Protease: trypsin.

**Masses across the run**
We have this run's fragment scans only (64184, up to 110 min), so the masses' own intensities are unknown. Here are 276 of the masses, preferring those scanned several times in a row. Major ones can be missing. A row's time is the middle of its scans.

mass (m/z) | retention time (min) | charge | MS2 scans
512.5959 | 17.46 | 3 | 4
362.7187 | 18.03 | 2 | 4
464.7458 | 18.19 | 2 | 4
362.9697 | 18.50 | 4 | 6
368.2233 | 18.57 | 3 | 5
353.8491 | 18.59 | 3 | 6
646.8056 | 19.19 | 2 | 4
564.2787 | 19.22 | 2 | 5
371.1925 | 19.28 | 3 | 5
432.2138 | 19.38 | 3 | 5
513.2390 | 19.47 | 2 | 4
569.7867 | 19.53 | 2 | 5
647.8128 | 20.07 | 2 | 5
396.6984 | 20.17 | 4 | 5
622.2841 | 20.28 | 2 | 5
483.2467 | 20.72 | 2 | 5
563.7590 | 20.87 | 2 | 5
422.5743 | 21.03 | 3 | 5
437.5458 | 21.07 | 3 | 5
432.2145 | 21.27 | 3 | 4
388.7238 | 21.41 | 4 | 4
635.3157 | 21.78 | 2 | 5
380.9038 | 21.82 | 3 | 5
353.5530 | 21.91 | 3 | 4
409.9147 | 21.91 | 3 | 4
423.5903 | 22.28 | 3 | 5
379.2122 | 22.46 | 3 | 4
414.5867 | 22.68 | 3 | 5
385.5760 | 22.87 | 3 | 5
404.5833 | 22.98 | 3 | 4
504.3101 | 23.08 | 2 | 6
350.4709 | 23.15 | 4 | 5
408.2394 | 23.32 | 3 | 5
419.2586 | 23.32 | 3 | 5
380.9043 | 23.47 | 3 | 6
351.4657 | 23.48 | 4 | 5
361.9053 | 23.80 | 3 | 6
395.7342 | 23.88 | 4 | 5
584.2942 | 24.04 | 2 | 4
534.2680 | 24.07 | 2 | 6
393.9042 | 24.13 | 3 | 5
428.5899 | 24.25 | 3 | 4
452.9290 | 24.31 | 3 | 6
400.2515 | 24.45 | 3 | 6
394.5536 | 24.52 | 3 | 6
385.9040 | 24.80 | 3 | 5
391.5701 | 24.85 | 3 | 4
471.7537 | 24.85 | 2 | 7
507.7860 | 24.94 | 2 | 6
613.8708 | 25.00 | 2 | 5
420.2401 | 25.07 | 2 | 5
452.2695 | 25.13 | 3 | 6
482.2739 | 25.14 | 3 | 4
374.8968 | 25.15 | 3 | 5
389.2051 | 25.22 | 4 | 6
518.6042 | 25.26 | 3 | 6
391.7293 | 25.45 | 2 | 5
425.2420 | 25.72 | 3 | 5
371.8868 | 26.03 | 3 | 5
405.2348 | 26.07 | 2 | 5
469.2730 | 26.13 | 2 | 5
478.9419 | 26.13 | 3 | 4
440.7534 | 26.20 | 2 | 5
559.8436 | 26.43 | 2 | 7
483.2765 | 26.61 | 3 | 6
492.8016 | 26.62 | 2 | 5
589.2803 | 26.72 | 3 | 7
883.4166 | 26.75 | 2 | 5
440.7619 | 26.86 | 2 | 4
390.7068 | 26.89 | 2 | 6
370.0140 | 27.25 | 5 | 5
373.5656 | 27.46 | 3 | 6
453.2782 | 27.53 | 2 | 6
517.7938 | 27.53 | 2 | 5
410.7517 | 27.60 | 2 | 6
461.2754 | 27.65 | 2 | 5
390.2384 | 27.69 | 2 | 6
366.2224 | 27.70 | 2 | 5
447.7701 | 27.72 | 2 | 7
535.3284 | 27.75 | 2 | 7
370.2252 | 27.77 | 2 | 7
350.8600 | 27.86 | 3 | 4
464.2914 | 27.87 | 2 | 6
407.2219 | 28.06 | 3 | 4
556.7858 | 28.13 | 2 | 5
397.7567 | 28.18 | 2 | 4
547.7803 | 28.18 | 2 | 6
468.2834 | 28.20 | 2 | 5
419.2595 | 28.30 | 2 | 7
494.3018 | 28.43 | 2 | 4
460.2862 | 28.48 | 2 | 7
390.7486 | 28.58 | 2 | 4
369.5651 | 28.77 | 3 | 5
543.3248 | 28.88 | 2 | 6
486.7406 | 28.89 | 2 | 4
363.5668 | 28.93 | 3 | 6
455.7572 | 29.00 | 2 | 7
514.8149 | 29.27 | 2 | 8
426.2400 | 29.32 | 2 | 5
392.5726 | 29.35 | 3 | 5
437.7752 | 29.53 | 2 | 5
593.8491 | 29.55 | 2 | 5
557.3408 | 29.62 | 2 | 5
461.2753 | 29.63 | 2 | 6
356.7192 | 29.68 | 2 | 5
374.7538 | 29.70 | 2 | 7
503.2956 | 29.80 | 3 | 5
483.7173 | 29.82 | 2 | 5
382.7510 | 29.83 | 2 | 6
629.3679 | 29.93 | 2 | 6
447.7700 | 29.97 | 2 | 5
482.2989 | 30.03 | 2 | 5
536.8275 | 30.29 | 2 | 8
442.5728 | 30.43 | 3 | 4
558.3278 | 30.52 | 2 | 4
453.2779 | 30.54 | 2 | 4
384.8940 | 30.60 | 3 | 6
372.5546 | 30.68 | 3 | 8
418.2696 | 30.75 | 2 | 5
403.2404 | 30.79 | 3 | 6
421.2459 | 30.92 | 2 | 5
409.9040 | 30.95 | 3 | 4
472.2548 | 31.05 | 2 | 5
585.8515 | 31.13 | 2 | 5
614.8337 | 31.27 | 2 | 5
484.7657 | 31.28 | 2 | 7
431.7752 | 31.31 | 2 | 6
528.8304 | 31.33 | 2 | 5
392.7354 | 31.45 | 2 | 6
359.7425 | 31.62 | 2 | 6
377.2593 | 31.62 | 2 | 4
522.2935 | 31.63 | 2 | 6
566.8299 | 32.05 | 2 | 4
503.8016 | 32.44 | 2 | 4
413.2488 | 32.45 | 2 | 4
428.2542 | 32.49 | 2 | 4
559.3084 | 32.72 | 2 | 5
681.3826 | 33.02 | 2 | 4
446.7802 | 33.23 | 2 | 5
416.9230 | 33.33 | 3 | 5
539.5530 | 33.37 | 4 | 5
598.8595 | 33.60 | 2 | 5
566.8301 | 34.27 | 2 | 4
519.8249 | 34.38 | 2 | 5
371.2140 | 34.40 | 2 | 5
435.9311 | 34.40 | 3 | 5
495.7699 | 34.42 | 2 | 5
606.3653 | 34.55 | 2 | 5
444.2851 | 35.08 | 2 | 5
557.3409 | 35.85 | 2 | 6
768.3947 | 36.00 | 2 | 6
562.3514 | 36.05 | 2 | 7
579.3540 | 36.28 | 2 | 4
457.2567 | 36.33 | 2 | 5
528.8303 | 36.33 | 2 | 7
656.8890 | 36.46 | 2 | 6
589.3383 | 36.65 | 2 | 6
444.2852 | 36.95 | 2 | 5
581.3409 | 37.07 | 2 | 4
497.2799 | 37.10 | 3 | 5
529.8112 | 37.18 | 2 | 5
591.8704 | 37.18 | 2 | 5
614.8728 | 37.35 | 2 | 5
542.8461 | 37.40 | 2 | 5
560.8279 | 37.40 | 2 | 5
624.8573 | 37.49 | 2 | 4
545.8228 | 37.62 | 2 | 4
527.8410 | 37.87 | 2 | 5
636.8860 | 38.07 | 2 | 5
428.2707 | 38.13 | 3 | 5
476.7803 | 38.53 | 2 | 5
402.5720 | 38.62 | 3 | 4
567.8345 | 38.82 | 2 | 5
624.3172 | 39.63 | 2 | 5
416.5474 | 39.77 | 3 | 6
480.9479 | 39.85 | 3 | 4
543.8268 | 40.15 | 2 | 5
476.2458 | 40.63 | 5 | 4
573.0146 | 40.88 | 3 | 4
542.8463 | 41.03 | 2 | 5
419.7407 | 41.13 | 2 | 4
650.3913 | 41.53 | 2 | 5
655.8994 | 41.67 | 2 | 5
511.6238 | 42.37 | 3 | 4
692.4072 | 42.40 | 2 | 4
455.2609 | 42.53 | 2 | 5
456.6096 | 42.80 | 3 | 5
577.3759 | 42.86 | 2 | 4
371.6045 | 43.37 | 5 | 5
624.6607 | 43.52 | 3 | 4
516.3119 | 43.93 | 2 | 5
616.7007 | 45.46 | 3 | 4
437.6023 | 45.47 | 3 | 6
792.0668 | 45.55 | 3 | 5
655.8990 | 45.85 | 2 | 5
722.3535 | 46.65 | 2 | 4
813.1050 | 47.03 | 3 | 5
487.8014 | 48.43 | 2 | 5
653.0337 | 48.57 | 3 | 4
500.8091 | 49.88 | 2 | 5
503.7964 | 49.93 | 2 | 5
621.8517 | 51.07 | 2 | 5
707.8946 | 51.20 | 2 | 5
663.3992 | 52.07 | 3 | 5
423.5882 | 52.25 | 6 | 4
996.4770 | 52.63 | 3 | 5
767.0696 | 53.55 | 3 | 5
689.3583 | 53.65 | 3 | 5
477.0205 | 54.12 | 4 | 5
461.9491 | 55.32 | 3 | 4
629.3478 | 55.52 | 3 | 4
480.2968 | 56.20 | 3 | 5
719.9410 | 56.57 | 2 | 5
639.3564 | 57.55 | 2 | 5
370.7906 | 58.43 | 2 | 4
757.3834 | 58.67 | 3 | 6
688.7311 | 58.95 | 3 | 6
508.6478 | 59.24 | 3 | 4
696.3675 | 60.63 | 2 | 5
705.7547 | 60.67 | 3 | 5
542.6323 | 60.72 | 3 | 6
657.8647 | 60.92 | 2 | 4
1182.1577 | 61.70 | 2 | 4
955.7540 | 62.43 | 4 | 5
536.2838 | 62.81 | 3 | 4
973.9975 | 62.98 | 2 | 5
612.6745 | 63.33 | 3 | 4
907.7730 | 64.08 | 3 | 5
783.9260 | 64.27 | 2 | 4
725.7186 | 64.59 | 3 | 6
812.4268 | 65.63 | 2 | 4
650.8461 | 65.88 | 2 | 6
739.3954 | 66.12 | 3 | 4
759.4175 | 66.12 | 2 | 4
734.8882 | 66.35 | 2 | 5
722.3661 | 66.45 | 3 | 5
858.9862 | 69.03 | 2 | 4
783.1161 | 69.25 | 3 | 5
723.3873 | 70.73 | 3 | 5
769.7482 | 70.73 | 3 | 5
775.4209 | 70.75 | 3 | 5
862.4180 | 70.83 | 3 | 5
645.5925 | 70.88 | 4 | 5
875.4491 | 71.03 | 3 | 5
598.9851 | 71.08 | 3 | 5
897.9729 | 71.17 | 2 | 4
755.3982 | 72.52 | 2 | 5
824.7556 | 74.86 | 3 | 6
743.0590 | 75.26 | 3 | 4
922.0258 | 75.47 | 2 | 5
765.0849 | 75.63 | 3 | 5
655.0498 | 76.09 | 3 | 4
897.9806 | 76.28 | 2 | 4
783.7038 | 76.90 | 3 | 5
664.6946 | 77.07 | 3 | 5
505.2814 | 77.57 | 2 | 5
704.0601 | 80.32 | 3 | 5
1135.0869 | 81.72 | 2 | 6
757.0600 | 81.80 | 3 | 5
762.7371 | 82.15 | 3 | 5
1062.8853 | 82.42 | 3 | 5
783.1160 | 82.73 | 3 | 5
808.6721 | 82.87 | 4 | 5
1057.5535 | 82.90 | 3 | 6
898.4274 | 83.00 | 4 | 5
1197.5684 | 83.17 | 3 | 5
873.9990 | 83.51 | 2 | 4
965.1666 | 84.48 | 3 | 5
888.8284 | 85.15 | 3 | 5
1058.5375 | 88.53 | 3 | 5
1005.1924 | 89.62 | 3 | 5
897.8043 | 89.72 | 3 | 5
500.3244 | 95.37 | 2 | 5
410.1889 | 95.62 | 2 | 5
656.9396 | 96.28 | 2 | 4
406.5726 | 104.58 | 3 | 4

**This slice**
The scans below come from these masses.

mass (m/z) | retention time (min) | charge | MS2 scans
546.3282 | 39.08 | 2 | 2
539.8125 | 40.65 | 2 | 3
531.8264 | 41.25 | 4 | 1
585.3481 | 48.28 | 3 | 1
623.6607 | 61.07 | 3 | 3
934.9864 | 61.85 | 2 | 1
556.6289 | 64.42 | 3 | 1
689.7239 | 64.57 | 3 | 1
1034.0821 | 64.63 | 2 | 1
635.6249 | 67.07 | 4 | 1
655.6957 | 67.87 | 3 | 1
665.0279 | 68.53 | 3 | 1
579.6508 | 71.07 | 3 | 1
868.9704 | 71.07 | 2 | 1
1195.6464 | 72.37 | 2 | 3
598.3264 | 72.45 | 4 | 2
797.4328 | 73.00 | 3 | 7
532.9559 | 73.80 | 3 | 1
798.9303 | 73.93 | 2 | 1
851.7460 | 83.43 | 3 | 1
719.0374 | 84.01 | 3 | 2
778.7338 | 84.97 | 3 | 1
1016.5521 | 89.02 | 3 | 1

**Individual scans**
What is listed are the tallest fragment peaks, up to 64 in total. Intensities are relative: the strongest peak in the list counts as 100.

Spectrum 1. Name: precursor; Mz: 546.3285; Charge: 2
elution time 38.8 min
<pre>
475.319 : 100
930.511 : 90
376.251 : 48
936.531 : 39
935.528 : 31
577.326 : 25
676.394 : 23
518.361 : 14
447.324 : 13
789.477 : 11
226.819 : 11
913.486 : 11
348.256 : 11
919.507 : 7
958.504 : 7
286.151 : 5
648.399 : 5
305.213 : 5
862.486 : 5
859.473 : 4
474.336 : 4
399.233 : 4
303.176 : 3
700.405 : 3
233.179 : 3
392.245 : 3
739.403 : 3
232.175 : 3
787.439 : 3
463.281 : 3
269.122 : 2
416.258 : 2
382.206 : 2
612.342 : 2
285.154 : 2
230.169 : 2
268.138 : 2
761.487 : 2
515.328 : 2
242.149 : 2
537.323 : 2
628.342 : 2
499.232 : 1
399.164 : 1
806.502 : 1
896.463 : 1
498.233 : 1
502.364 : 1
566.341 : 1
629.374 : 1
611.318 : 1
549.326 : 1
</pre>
Assignment: [+304.2071]-SANVLQR
How sure: very strong, 99%
Matched peaks:
- y2 +QR, 303.176
- y3 +L, 416.258
- y4 +V, 515.328
- y5 +N, 629.374
- y6 +A, 700.405
- b1 +[+304.2071]-S, 392.245
- b2 +A, 463.281
- b3 +N, 577.326
- b4 +V, 676.394
- b5 +L, 789.477
- y2-NH3, 286.151
- y3-NH3, 399.233
- y5-NH3, 612.342
- a3, 549.326
- a4, 648.399
- precursor-H2O^2, 537.323
- intact tag, 305.213

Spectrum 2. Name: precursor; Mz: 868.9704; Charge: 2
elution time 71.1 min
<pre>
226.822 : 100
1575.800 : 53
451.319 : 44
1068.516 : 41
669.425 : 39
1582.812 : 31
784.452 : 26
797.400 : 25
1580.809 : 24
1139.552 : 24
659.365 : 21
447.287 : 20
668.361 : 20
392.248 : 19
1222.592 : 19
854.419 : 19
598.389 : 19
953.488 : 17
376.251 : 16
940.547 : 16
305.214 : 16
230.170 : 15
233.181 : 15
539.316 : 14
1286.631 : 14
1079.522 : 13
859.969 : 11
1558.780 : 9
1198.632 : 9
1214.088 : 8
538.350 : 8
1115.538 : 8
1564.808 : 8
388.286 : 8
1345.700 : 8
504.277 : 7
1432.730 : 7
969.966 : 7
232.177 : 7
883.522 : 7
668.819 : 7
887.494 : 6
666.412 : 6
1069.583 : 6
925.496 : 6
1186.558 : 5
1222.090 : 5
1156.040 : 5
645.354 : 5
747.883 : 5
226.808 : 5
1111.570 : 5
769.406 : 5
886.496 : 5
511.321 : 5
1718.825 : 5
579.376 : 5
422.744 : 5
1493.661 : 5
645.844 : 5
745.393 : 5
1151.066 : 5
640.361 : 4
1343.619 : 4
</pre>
Assignment: [+304.2071]-SFEEGVDAFK[+304.2071]
How sure: very strong, 99%
Matched peaks:
- y1 +K[+304.2071], 451.319
- y2 +F, 598.389
- y3 +A, 669.425
- y4 +D, 784.452
- y5 +V, 883.522
- y6 +G, 940.547
- y7 +E, 1069.583
- y8 +E, 1198.632
- y9 +F, 1345.700
- b1 +[+304.2071]-S, 392.248
- b2 +F, 539.316
- b3 +E, 668.361
- b4 +E, 797.400
- b5 +G, 854.419
- b6 +V, 953.488
- b7 +D, 1068.516
- b8 +A, 1139.552
- b9 +F, 1286.631
- a2, 511.321
- a3, 640.361
- a4, 769.406
- a6, 925.496
- precursor-H2O^2, 859.969
- intact tag, 305.214

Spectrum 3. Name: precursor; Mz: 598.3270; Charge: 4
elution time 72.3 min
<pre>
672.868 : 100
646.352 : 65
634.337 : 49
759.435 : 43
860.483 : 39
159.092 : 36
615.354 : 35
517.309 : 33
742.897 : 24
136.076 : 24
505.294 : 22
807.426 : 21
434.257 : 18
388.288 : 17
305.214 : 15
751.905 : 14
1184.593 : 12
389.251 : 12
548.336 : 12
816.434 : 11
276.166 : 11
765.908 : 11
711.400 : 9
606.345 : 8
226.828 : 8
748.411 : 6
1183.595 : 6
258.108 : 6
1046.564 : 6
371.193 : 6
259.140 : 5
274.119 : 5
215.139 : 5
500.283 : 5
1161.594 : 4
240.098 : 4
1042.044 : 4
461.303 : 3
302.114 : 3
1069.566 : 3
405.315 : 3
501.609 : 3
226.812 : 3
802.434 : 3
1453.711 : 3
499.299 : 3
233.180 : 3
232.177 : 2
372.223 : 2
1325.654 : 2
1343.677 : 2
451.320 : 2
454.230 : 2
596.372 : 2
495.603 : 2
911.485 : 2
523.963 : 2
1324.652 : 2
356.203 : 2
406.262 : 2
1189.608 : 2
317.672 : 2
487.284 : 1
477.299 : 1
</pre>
Assignment: [+304.2071]-EAEYK[+304.2071]DWTIEQITR
How sure: very strong, 99%
Matched peaks:
- y2 +TR, 276.166
- y3 +I, 389.251
- y4 +Q, 517.309
- y5 +E, 646.352
- y6 +I, 759.435
- y7 +T, 860.483
- y8 +W, 1046.564
- y9 +D, 1161.594
- b1 +[+304.2071]-E, 434.257
- b2 +A, 505.294
- b3 +E, 634.337
- b5^2 +YK[+304.2071], 615.354
- b6^2 +D, 672.868
- b7^2 +W, 765.908
- b8^2 +T, 816.434
- y2-NH3, 259.140
- y3-NH3, 372.223
- y4-H2O, 499.299
- y4-NH3, 500.283
- b2-H2O, 487.284
- b8-H2O^2, 807.426
- a1, 406.262
- a2, 477.299
- a3, 606.345
- int. TI, 215.139
- int. EQ-H2O, 240.098
- int. EQ, 258.108
- int. DW-CO, 274.119
- int. DW, 302.114
- int. IEQ, 371.193
- int. K[+304.2071]D, 548.336
- int. YK[+304.2071], 596.372
- int. YK[+304.2071]D, 711.400
- Imm-Y, 136.076
- Imm-W, 159.092
- intact tag, 305.214

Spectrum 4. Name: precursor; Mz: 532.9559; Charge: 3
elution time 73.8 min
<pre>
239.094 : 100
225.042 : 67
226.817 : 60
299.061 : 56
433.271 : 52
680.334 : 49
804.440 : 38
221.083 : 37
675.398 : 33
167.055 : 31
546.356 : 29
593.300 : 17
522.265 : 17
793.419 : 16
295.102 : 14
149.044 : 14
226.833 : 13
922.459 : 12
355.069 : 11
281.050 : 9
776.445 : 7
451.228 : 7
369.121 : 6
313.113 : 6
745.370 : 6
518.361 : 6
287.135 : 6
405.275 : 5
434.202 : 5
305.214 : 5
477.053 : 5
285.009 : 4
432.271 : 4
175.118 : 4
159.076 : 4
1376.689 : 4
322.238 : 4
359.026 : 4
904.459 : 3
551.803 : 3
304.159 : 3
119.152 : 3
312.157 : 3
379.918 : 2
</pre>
Assignment: [+304.2071]-QIEEISAAFER
How sure: very strong, 99%
Matched peaks:
- y1 +R, 175.118
- y2 +E, 304.159
- y3 +F, 451.228
- y4 +A, 522.265
- y5 +A, 593.300
- y6 +S, 680.334
- y7 +I, 793.419
- y8 +E, 922.459
- b1 +[+304.2071]-Q, 433.271
- b2 +I, 546.356
- b3 +E, 675.398
- b4 +E, 804.440
- y2-NH3, 287.135
- y3-NH3, 434.202
- a1, 405.275
- a2, 518.361
- a4, 776.445
- intact tag, 305.214

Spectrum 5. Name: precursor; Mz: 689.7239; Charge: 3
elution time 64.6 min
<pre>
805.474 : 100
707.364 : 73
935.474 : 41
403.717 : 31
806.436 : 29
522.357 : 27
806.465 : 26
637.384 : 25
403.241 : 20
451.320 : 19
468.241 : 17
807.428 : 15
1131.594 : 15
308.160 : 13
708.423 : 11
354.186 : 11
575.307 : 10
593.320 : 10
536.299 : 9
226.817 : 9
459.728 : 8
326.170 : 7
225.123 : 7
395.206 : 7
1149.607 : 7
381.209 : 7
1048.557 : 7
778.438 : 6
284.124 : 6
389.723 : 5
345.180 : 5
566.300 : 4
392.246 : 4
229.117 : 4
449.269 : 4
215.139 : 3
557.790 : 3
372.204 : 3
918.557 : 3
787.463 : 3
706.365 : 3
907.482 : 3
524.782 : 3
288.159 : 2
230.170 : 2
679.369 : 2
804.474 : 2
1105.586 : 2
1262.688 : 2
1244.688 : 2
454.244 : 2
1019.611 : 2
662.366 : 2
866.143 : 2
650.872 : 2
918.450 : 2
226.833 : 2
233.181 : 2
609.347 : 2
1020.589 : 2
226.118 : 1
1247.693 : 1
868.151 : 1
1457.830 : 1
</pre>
Assignment: [+304.2071]-SGSGNVELTLPADAK[+304.2071]
How sure: very strong, 99%
Matched peaks:
- y1 +K[+304.2071], 451.320
- y2 +A, 522.357
- y3 +D, 637.384
- y4 +A, 708.423
- y5 +P, 805.474
- y5^2, 403.241
- y6 +L, 918.557
- y7 +T, 1019.611
- b1 +[+304.2071]-S, 392.246
- b2 +G, 449.269
- b3 +S, 536.299
- b4 +G, 593.320
- b5 +N, 707.364
- b6 +V, 806.436
- b7 +E, 935.474
- b8 +L, 1048.557
- b9 +T, 1149.607
- b10 +L, 1262.688
- y5-H2O, 787.463
- y11-NH3, 1457.830
- b4-H2O, 575.307
- b7-NH3, 918.450
- b9-H2O, 1131.594
- b10-H2O, 1244.688
- a5, 679.369
- a6, 778.438
- a7, 907.482
- int. LT, 215.139
- int. VE, 229.117
- int. PAD, 284.124

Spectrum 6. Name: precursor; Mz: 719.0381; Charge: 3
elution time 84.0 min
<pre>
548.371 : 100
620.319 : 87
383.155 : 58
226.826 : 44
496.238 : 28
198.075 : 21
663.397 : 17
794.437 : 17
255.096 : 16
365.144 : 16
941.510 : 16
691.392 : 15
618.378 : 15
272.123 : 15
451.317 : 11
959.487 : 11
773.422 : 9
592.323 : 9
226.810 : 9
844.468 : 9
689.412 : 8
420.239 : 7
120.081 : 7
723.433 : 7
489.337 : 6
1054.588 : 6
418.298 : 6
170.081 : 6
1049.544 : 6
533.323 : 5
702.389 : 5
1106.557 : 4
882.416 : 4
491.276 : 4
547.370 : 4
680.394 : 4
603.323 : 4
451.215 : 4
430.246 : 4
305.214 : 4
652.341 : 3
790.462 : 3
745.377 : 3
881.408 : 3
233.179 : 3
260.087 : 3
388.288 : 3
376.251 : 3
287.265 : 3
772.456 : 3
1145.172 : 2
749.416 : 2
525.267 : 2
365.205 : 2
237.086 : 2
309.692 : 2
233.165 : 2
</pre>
Assignment: [+304.2071]-ALEATSGDFDAAVEWLR
How sure: strong, 90%
Matched peaks:
- y4, 603.323
- y5 +V, 702.389
- y6 +A, 773.422
- y7 +A, 844.468
- y8 +D, 959.487
- y9 +F, 1106.557
- b1 +[+304.2071]-A, 376.251
- b2 +L, 489.337
- b3 +E, 618.378
- b4 +A, 689.412
- b5 +T, 790.462
- b8 +SGD, 1049.544
- b5-H2O, 772.456
- Imm-F, 120.081
- intact tag, 305.214

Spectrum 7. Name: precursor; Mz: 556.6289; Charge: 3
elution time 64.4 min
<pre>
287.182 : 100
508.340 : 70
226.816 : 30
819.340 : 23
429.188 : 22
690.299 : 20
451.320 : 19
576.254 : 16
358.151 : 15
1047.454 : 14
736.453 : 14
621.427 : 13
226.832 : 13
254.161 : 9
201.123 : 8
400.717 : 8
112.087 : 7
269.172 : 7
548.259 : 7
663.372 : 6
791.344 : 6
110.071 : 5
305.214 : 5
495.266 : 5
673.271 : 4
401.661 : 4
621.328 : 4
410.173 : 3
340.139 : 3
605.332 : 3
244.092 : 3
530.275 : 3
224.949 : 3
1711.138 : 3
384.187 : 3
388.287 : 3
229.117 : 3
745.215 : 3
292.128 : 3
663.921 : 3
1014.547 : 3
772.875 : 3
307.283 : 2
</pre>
Assignment: HGYAFNELDLGK[+304.2071]
How sure: very strong, 99%
Matched peaks:
- y1 +K[+304.2071], 451.320
- y2 +G, 508.340
- y3 +L, 621.427
- y4 +D, 736.453
- b3 +HGY, 358.151
- b4 +A, 429.188
- b5 +F, 576.254
- b6 +N, 690.299
- b7 +E, 819.340
- b7^2, 410.173
- b9 +LD, 1047.454
- b3-H2O, 340.139
- b6-NH3, 673.271
- b7-NH3^2, 401.661
- a5, 548.259
- a7, 791.344
- int. LD-CO, 201.123
- int. LD, 229.117
- int. NE, 244.092
- int. GYA, 292.128
- Imm-H, 110.071
- intact tag, 305.214

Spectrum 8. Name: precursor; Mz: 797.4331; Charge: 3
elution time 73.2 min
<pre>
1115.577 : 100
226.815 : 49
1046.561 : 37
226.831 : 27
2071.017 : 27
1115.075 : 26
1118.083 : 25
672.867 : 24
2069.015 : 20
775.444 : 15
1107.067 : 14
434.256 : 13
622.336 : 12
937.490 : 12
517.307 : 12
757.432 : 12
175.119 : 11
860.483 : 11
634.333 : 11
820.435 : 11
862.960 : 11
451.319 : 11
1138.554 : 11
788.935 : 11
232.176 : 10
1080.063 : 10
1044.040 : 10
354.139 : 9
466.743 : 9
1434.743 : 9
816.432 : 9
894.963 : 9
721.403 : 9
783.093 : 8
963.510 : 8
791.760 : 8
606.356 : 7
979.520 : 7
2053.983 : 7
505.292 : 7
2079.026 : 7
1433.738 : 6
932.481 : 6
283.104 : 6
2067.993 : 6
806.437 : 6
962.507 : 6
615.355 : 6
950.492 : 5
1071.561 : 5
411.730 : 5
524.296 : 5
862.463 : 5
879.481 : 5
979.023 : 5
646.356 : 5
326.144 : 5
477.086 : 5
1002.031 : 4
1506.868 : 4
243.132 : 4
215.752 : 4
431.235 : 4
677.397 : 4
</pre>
Same neutral mass as scan 3, at another charge. Recurring here: that scan's b3, b5^2, b6^2, b8^2, y4, y5, y7 and y8.
Assignment: [+304.2071]-EAEYK[+304.2071]DWTIEQITR
How sure: very strong, 99%
Matched peaks:
- y1 +R, 175.119
- y4 +QIT, 517.307
- y5 +E, 646.356
- y7 +TI, 860.483
- y8 +W, 1046.561
- y13^2, 979.023
- b1 +[+304.2071]-E, 434.256
- b2 +A, 505.292
- b3 +E, 634.333
- b5^2 +YK[+304.2071], 615.355
- b6^2 +D, 672.867
- b8^2 +WT, 816.432
- b10^2 +IE, 937.490
- y10-NH3^2, 788.935
- precursor-NH3^3, 791.760
- y13^2+i, 979.520

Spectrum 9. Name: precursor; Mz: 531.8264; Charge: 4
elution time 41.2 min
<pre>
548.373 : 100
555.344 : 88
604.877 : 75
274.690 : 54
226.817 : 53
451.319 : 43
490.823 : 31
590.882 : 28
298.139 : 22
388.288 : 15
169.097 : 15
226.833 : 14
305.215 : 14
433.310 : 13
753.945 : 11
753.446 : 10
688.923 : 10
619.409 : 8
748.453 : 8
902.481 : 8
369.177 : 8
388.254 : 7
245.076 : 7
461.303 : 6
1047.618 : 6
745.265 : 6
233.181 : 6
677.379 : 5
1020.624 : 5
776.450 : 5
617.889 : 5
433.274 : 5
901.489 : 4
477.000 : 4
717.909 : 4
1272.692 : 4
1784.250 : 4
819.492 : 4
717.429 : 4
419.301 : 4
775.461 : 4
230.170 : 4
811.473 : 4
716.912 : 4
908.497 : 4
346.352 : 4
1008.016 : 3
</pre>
Assignment: [+304.2071]-KK[+304.2071]DEVPAEAPK[+304.2071]
How sure: strong, 90%
Runners-up: K[+304.2071]K[+304.2071]DEVPAEAPK[+304.2071] (very weak, 5%)
Matched peaks under the best match:
- y1 +K[+304.2071], 451.319
- y2 +P, 548.373
- y2^2, 274.690
- y3 +A, 619.409
- y4 +E, 748.453
- y5 +A, 819.492
- b1 +[+304.2071]-K, 433.310
- b3^2 +K[+304.2071]D, 490.823
- b4^2 +E, 555.344
- b5^2 +V, 604.877
- b7^2 +PA, 688.923
- b8^2 +E, 753.446
- int. PA, 169.097
- int. DE, 245.076
- int. PAE, 298.139
- int. PAEA, 369.177
- int. K[+304.2071]DE, 677.379
- int. K[+304.2071]DEV, 776.450
- intact tag, 305.215
- b8^2+i, 753.945

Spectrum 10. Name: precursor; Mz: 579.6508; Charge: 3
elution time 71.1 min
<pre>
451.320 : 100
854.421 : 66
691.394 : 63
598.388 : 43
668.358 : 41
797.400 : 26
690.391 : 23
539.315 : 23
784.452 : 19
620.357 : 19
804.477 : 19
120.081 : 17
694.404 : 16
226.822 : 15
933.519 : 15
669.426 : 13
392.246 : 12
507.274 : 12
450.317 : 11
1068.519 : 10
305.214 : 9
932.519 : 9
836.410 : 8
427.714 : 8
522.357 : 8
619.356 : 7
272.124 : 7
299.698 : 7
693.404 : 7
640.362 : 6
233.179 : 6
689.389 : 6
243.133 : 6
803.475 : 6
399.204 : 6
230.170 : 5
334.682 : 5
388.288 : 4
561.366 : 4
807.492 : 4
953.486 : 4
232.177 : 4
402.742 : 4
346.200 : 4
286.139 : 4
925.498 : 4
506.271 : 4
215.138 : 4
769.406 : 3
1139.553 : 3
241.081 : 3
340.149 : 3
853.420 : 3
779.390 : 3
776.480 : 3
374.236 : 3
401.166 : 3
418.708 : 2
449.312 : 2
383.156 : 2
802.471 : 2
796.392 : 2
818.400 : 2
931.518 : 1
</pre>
Same neutral mass as scan 2, at another charge and at about the same time. The peaks in common include scan 2's b5, b6, b7, b8, y1, y2, y3 and y4.
Assignment: [+304.2071]-SFEEGVDAFK[+304.2071]
How sure: very strong, 99%
Matched peaks:
- y1 +K[+304.2071], 451.320
- y2 +F, 598.388
- y2^2, 299.698
- y3 +A, 669.426
- y4 +D, 784.452
- b1 +[+304.2071]-S, 392.246
- b2 +F, 539.315
- b3 +E, 668.358
- b4 +E, 797.400
- b5 +G, 854.421
- b6 +V, 953.486
- b7 +D, 1068.519
- b8 +A, 1139.553
- b4-H2O, 779.390
- b5-H2O, 836.410
- a3, 640.362
- a4, 769.406
- a6, 925.498
- int. GVD, 272.124
- int. EGV, 286.139
- int. EGVD, 401.166
- Imm-F, 120.081
- intact tag, 305.214

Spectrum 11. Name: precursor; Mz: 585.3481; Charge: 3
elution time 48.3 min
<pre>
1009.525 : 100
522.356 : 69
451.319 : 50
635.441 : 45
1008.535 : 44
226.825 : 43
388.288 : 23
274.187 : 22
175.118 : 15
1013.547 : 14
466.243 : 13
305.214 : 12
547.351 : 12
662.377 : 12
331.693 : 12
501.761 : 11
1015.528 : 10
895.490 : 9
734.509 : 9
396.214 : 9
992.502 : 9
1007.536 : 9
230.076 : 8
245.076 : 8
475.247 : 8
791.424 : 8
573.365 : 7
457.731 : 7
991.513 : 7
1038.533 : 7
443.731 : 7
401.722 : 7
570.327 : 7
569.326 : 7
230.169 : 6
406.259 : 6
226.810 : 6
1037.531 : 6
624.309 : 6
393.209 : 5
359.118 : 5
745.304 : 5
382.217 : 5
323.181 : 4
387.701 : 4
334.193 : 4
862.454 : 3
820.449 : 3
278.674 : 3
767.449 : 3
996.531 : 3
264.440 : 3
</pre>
Assignment: K[+304.2071]NDEASAVLAK[+304.2071]
How sure: moderate, 70%
Runners-up: [+304.2071]-KNDEASAVLAK[+304.2071] (very weak, 25%)
Matched peaks under the best match:
- y1 +K[+304.2071], 451.319
- y2 +A, 522.356
- y3 +L, 635.441
- y4 +V, 734.509
- b2 +K[+304.2071]N, 547.351
- b3 +D, 662.377
- b3^2, 331.693
- b4 +E, 791.424
- b4^2, 396.214
- b5 +A, 862.454
- b6^2 +S, 475.247
- b3-NH3^2, 323.181
- b4-NH3^2, 387.701
- b6-H2O^2, 466.243
- b7-H2O^2, 501.761
- int. NDE, 359.118
- intact tag, 305.214

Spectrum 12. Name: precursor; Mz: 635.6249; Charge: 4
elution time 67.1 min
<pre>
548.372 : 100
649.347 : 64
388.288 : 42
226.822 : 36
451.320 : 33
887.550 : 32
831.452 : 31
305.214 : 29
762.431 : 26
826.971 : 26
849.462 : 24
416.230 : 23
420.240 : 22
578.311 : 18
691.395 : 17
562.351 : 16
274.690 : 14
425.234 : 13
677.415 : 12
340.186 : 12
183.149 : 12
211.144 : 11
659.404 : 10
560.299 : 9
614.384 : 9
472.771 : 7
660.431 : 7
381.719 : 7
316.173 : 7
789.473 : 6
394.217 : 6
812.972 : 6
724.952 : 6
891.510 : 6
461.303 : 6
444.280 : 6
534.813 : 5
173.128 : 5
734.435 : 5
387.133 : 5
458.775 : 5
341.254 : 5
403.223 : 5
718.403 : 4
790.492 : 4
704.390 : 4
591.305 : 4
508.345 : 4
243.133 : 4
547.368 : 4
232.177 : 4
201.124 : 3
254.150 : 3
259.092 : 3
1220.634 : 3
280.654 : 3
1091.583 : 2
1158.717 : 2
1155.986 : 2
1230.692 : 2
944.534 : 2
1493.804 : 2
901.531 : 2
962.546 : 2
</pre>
Assignment: [+304.2071]-N[+0.9840]GTAISLEEK[+304.2071]PLEPK[+304.2071]
How sure: very strong, 99%
Matched peaks:
- y1 +K[+304.2071], 451.320
- y2 +P, 548.372
- y2^2, 274.690
- y3 +E, 677.415
- y4 +L, 790.492
- y5 +P, 887.550
- y5^2, 444.280
- y6^2 +K[+304.2071], 660.431
- y7^2 +E, 724.952
- y8^2 +E, 789.473
- b1 +[+304.2071]-N[+0.9840], 420.240
- b3 +GT, 578.311
- b4 +A, 649.347
- b5 +I, 762.431
- b6 +S, 849.462
- b7 +L, 962.546
- b8 +E, 1091.583
- b9 +E, 1220.634
- b10^2 +K[+304.2071], 826.971
- y3-H2O, 659.404
- b3-H2O, 560.299
- b6-H2O, 831.452
- b7-H2O, 944.534
- a5, 734.435
- int. IS-CO, 173.128
- int. PL-CO, 183.149
- int. IS, 201.124
- int. PL, 211.144
- int. LE, 243.133
- int. EE, 259.092
- int. PLE, 340.186
- int. EK[+304.2071], 562.351
- int. EEK[+304.2071], 691.395
- intact tag, 305.214

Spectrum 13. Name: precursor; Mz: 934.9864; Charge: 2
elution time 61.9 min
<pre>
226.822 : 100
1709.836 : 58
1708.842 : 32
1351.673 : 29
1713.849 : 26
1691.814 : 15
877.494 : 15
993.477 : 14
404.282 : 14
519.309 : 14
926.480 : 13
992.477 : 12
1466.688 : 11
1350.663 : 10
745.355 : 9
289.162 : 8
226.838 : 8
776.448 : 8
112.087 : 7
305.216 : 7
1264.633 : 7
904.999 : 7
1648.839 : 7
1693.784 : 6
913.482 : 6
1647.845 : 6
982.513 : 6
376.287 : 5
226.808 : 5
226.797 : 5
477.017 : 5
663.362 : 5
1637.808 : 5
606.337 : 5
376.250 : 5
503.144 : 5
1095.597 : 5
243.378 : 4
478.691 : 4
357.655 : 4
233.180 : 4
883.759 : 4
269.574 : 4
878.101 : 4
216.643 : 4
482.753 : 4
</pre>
Assignment: [+304.2071]-VDSGLTPLNSYENR
How sure: very strong, 99%
Matched peaks:
- y2 +NR, 289.162
- y8, 992.477
- y12, 1350.663
- b1 +[+304.2071]-V, 404.282
- b2 +D, 519.309
- b3 +S, 606.337
- b4 +G, 663.362
- b5 +L, 776.448
- b6 +T, 877.494
- a1, 376.287
- precursor-NH3^2, 926.480
- Imm-R-NH3, 112.087
- intact tag, 305.216
- y8+i, 993.477

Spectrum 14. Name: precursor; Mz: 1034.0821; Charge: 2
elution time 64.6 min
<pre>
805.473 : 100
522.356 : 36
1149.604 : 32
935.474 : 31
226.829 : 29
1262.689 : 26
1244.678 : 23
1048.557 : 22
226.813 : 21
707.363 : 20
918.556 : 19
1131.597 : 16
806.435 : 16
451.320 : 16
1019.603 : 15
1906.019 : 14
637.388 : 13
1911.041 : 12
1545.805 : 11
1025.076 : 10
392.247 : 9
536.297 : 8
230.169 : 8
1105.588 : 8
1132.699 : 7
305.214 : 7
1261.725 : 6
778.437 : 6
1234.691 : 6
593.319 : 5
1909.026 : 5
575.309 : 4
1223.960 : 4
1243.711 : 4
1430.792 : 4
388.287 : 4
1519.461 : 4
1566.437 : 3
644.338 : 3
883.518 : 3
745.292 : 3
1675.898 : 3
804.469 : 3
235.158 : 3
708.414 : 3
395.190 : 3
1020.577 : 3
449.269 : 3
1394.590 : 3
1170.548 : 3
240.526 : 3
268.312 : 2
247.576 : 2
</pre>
Same neutral mass as scan 5, at another charge and at about the same time. Shared peaks include scan 5's b10, y1, y2, y3, y4, y5, y6 and y7.
Assignment: [+304.2071]-SGSGNVELTLPADAK[+304.2071]
How sure: very strong, 99%
Matched peaks:
- y1 +K[+304.2071], 451.320
- y2 +A, 522.356
- y3 +D, 637.388
- y4 +A, 708.414
- y5 +P, 805.473
- y6 +L, 918.556
- y7 +T, 1019.603
- y8 +L, 1132.699
- y9 +E, 1261.725
- y14, 1675.898
- b1 +[+304.2071]-S, 392.247
- b2 +G, 449.269
- b3 +S, 536.297
- b4 +G, 593.319
- b5 +N, 707.363
- b6 +V, 806.435
- b7 +E, 935.474
- b8 +L, 1048.557
- b9 +T, 1149.604
- b10 +L, 1262.689
- b12 +PA, 1430.792
- b13 +D, 1545.805
- y9-H2O, 1243.711
- b4-H2O, 575.309
- b9-H2O, 1131.597
- b10-H2O, 1244.678
- a6, 778.437
- a10, 1234.691
- precursor-H2O^2, 1025.076
- intact tag, 305.214

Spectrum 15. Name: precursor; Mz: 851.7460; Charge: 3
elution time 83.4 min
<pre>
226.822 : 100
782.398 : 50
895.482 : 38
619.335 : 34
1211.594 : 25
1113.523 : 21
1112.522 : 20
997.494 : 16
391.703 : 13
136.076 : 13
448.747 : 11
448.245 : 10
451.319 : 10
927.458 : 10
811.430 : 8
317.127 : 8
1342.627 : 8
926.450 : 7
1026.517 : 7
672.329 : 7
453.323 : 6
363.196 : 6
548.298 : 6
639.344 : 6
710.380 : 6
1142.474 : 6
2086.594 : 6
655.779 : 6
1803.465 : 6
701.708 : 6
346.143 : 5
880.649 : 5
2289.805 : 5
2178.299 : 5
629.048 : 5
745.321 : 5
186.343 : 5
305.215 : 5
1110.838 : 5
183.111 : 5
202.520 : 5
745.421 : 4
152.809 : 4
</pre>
Assignment: [+304.2071]-ENAYLMGQMVDADTAYITSR
How sure: very strong, 99%
Matched peaks:
- y3 +TSR, 363.196
- y5 +YI, 639.344
- y6 +A, 710.380
- y7 +T, 811.430
- y8 +D, 926.450
- y9 +A, 997.494
- y10 +D, 1112.522
- b2 +[+304.2071]-EN, 548.298
- b3 +A, 619.335
- b4 +Y, 782.398
- b5 +L, 895.482
- b6 +M, 1026.517
- b8 +GQ, 1211.594
- b9 +M, 1342.627
- int. MGQ, 317.127
- int. MVD, 346.143
- Imm-Y, 136.076
- intact tag, 305.215
- y10+i, 1113.523

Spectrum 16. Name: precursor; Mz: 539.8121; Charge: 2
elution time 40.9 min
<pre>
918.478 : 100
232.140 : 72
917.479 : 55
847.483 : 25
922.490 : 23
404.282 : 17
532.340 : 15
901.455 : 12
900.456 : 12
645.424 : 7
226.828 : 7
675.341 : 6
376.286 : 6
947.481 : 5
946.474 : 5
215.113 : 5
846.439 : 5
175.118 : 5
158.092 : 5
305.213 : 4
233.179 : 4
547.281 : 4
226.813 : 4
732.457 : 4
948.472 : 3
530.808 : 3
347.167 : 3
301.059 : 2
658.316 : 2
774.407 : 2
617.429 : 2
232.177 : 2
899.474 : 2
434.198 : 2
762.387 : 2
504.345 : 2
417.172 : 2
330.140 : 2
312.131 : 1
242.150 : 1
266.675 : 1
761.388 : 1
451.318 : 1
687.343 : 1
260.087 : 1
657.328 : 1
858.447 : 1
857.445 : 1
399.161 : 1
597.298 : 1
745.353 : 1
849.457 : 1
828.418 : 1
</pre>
Assignment: [+304.2071]-VQLSDGR
How sure: very strong, 99%
Matched peaks:
- y1 +R, 175.118
- y2 +G, 232.140
- y3 +D, 347.167
- y4 +S, 434.198
- y5 +L, 547.281
- y6 +Q, 675.341
- b1 +[+304.2071]-V, 404.282
- b2 +Q, 532.340
- b3 +L, 645.424
- b4 +S, 732.457
- b5 +D, 847.483
- y1-NH3, 158.092
- y2-NH3, 215.113
- y3-NH3, 330.140
- y4-NH3, 417.172
- y6-H2O, 657.328
- y6-NH3, 658.316
- a1, 376.286
- a2, 504.345
- a3, 617.429
- precursor-H2O^2, 530.808
- int. QL, 242.150
- int. SDG, 260.087
- intact tag, 305.213

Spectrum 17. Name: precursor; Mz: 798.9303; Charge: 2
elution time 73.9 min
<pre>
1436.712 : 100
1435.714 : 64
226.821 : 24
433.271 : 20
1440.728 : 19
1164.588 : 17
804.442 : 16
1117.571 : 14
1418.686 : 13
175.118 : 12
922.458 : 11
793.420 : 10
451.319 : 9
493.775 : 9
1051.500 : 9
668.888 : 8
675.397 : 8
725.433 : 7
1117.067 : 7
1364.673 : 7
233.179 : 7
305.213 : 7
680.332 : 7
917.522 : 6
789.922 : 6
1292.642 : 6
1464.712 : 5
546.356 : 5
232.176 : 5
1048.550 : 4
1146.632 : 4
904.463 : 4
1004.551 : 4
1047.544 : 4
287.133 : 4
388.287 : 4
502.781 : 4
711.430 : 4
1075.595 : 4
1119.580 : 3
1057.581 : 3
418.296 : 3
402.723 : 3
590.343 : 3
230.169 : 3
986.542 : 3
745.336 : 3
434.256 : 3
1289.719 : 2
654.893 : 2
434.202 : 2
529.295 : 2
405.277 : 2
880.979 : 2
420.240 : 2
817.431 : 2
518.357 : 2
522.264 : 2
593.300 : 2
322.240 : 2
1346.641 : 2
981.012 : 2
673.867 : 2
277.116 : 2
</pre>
The same neutral mass as scan 4, at another charge and at about the same time. Shared peaks include that scan's b3, b4, y1, y4, y5, y6, y7 and y8.
Assignment: [+304.2071]-QIEEISAAFER
How sure: very strong, 99%
Matched peaks:
- y1 +R, 175.118
- y4 +AFE, 522.264
- y5 +A, 593.300
- y6 +S, 680.332
- y7 +I, 793.420
- y8 +E, 922.458
- y9 +E, 1051.500
- y10 +I, 1164.588
- b1 +[+304.2071]-Q, 433.271
- b2 +I, 546.356
- b3 +E, 675.397
- b4 +E, 804.442
- b5 +I, 917.522
- b6 +S, 1004.551
- b7 +A, 1075.595
- b8 +A, 1146.632
- y2-NH3, 287.133
- y3-NH3, 434.202
- b6-H2O, 986.542
- b7-H2O, 1057.581
- a1, 405.277
- a2, 518.357
- precursor-H2O^2, 789.922
- intact tag, 305.213

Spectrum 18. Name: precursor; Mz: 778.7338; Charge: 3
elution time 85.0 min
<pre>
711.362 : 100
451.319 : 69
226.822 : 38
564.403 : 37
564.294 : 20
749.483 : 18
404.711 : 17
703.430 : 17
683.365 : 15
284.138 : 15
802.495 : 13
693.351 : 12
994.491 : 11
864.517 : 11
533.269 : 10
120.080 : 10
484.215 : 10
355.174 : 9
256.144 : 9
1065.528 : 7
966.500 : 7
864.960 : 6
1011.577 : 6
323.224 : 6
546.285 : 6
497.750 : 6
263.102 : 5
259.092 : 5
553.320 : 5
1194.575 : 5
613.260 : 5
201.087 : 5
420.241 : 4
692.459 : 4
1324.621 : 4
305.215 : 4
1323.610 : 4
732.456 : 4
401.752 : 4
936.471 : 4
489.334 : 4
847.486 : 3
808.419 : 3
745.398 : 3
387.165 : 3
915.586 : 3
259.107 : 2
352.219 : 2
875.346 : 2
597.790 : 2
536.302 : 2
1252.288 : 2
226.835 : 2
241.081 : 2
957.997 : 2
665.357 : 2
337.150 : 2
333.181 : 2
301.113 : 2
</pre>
Assignment: [+304.2071]-DGSFPWAEEFDGQIK[+304.2071]
How sure: very strong, 99%
Matched peaks:
- y1 +K[+304.2071], 451.319
- y2 +I, 564.403
- y3 +Q, 692.459
- y4 +G, 749.483
- y5 +D, 864.517
- y6 +F, 1011.577
- b1 +[+304.2071]-D, 420.241
- b3 +GS, 564.294
- b4 +F, 711.362
- b5 +P, 808.419
- b6 +W, 994.491
- b7 +A, 1065.528
- b8 +E, 1194.575
- b9 +E, 1323.610
- y4-NH3, 732.456
- y5-NH3, 847.486
- b3-H2O, 546.285
- b4-H2O, 693.351
- a3, 536.302
- a4, 683.365
- a6, 966.500
- int. AE, 201.087
- int. EE-H2O, 241.081
- int. PW-CO, 256.144
- int. EE, 259.092
- int. FD, 263.102
- int. PW, 284.138
- int. DGQ, 301.113
- int. PWA, 355.174
- int. WAE, 387.165
- int. PWAE, 484.215
- int. PWAEE, 613.260
- Imm-F, 120.080
- intact tag, 305.215
- b9+i, 1324.621

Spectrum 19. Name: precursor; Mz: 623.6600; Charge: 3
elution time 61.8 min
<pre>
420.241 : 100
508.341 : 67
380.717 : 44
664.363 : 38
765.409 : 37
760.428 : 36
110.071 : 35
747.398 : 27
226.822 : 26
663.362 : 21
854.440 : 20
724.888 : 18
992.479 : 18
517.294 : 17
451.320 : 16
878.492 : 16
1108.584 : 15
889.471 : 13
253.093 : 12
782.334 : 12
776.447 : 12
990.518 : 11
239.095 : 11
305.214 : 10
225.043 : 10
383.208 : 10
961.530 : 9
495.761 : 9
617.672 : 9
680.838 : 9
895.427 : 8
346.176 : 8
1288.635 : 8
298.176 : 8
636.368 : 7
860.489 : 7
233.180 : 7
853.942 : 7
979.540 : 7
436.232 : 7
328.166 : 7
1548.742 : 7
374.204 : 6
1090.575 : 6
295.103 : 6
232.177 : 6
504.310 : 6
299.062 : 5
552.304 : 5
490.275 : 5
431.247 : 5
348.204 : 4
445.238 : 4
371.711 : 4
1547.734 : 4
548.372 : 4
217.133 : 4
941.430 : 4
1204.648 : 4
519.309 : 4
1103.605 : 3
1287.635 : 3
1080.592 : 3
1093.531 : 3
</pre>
The same neutral mass as scan 13, at another charge and at about the same time. Shared peaks include scan 13's b2, b4, b5 and y8.
Assignment: [+304.2071]-VDSGLTPLNSYENR
How sure: strong, 90%
Matched peaks:
- y7, 895.427
- y8 +P, 992.479
- y9 +T, 1093.531
- b2 +[+304.2071]-VD, 519.309
- b4 +SG, 663.362
- b5 +L, 776.447
- intact tag, 305.214
Likely interfering peptide: [+304.2071]-DPFTLTEHDGK[+304.2071], charge 3, m/z 623.34; its peaks: y1 451.320, y2 508.341, b2 517.294, b3 664.363, y4 760.428, b4 765.409, b5 878.492, y5 889.471, b6 979.540, y6 990.518, y7 1103.605, b7 1108.584, y8 1204.648

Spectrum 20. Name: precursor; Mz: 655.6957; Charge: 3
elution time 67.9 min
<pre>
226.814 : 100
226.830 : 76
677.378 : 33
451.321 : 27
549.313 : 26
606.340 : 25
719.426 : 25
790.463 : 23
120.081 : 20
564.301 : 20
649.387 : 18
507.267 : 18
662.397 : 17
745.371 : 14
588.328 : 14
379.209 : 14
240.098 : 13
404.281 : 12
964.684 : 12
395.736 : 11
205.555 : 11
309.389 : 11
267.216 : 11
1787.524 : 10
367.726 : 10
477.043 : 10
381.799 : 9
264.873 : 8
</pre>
Assignment: [+304.2071]-VN[+0.9840]SLAQQEQLGFVAR
How sure: strong, 95%
Matched peaks:
- y5, 549.313
- y6 +L, 662.397
- y7^2 +Q, 395.736
- b1 +[+304.2071]-V, 404.281
- b3 +N[+0.9840]S, 606.340
- b4 +L, 719.426
- b5 +A, 790.463
- b3-H2O, 588.328
- Imm-F, 120.081

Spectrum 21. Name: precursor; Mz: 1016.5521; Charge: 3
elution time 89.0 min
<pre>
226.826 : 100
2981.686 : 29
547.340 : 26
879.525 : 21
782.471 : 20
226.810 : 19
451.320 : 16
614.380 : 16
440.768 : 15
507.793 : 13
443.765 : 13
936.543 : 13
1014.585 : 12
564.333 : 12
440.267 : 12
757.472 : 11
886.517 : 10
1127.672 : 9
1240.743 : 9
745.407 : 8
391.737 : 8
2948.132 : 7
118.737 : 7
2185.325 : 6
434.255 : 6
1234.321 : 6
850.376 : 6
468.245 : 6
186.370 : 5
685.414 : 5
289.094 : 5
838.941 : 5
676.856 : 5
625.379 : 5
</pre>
Assignment: [+304.2071]-EIPLEQLLIESDSPDQGPPAYK[+304.2071]
How sure: very strong, 99%
Matched peaks:
- y1 +K[+304.2071], 451.320
- y2 +Y, 614.380
- y3 +A, 685.414
- y4 +P, 782.471
- y4^2, 391.737
- y5 +P, 879.525
- y5^2, 440.267
- y6 +G, 936.543
- b1 +[+304.2071]-E, 434.255
- b2 +I, 547.340
- b4 +PL, 757.472
- b5 +E, 886.517
- b6 +Q, 1014.585
- b7 +L, 1127.672
- b8 +L, 1240.743
- int. PLEQ, 468.245

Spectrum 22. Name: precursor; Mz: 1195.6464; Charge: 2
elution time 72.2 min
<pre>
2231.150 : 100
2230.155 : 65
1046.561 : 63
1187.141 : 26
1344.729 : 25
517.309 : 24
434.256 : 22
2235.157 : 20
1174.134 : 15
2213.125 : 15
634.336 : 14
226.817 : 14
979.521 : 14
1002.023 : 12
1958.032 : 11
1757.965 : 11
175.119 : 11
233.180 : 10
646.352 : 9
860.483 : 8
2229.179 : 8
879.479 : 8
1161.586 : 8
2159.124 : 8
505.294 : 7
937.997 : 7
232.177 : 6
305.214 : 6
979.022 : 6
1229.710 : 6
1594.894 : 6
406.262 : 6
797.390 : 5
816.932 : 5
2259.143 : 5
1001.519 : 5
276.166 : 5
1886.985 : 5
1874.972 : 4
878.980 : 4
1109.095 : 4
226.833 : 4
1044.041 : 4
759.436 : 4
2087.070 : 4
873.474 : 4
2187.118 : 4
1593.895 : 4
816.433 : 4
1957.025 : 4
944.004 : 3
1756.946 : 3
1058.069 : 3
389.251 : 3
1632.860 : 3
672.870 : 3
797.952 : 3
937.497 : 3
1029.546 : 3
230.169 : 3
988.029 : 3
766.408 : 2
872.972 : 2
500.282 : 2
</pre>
Same neutral mass as scan 3, at another charge and at about the same time. Shared peaks include that scan's y2, y3, y4, y5, y6, y7, y8 and y9.
Assignment: [+304.2071]-EAEYK[+304.2071]DWTIEQITR
How sure: very strong, 99%
Matched peaks:
- y1 +R, 175.119
- y2 +T, 276.166
- y3 +I, 389.251
- y4 +Q, 517.309
- y5 +E, 646.352
- y6 +I, 759.436
- y7 +T, 860.483
- y8 +W, 1046.561
- y9 +D, 1161.586
- y10 +K[+304.2071], 1593.895
- y11 +Y, 1756.946
- y11^2, 878.980
- y13 +AE, 1957.025
- y13^2, 979.022
- b1 +[+304.2071]-E, 434.256
- b2 +A, 505.294
- b3 +E, 634.336
- b4 +Y, 797.390
- b5 +K[+304.2071], 1229.710
- b6 +D, 1344.729
- b8^2 +WT, 816.433
- b9^2 +I, 872.972
- b10^2 +E, 937.497
- b11^2 +Q, 1001.519
- b12^2 +I, 1058.069
- y4-NH3, 500.282
- y8-NH3, 1029.546
- a1, 406.262
- precursor-NH3^2, 1187.141
- intact tag, 305.214
- b8^2+i, 816.932
- b9^2+i, 873.474
- y11^2+i, 879.479
- y10+i, 1594.894

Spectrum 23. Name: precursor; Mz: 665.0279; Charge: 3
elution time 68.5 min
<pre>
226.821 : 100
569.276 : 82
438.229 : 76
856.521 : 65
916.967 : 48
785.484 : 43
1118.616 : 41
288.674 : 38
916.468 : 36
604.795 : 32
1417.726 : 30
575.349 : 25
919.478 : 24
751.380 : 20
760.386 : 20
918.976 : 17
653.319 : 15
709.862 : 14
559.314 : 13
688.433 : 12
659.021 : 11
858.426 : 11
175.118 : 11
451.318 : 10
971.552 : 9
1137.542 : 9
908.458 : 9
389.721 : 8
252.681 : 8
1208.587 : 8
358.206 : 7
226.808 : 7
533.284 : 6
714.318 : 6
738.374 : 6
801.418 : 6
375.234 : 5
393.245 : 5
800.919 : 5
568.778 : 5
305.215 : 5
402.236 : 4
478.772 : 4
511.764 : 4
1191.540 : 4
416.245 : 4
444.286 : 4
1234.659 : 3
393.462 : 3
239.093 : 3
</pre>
Assignment: [+304.2071]-RDPSDFDAPITVLSR
How sure: very strong, 99%
Matched peaks:
- y1 +R, 175.118
- y3 +LS, 375.234
- y5 +TV, 575.349
- y6 +I, 688.433
- y7 +P, 785.484
- y7^2, 393.245
- y8 +A, 856.521
- y9 +D, 971.552
- y10 +F, 1118.616
- y13 +PSD, 1417.726
- b2^2 +[+304.2071]-RD, 288.674
- b5^2 +PSD, 438.229
- b6^2 +F, 511.764
- b7 +D, 1137.542
- b7^2, 569.276
- b8 +A, 1208.587
- b8^2, 604.795
- b9^2 +P, 653.319
- b10^2 +I, 709.862
- b11^2 +T, 760.386
- y3-NH3, 358.206
- b2-NH3, 559.314
- b5-NH3, 858.426
- b11-H2O^2, 751.380
- b12-H2O^2, 800.919
- precursor-H2O^3, 659.021
- intact tag, 305.215
- b12-H2O^2+i, 801.418

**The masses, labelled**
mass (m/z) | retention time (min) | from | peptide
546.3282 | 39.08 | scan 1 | [+304.2071]-SANVLQR
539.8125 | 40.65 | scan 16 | [+304.2071]-VQLSDGR
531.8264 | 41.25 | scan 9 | [+304.2071]-KK[+304.2071]DEVPAEAPK[+304.2071] (site uncertain)
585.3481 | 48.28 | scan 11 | K[+304.2071]NDEASAVLAK[+304.2071] (site uncertain)
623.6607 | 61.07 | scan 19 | [+304.2071]-VDSGLTPLNSYENR
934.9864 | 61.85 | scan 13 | [+304.2071]-VDSGLTPLNSYENR
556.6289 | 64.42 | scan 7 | HGYAFNELDLGK[+304.2071]
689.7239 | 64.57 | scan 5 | [+304.2071]-SGSGNVELTLPADAK[+304.2071]
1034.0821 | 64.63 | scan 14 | [+304.2071]-SGSGNVELTLPADAK[+304.2071]
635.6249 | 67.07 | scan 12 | [+304.2071]-N[+0.9840]GTAISLEEK[+304.2071]PLEPK[+304.2071]
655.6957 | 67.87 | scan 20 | [+304.2071]-VN[+0.9840]SLAQQEQLGFVAR
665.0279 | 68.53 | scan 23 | [+304.2071]-RDPSDFDAPITVLSR
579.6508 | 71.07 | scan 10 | [+304.2071]-SFEEGVDAFK[+304.2071]
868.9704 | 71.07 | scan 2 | [+304.2071]-SFEEGVDAFK[+304.2071]
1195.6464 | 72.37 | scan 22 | [+304.2071]-EAEYK[+304.2071]DWTIEQITR
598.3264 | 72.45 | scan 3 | [+304.2071]-EAEYK[+304.2071]DWTIEQITR
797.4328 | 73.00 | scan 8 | [+304.2071]-EAEYK[+304.2071]DWTIEQITR
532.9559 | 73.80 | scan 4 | [+304.2071]-QIEEISAAFER
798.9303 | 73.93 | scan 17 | [+304.2071]-QIEEISAAFER
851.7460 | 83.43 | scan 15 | [+304.2071]-ENAYLMGQMVDADTAYITSR
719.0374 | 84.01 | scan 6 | [+304.2071]-ALEATSGDFDAAVEWLR
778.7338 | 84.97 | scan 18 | [+304.2071]-DGSFPWAEEFDGQIK[+304.2071]
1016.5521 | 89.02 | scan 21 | [+304.2071]-EIPLEQLLIESDSPDQGPPAYK[+304.2071]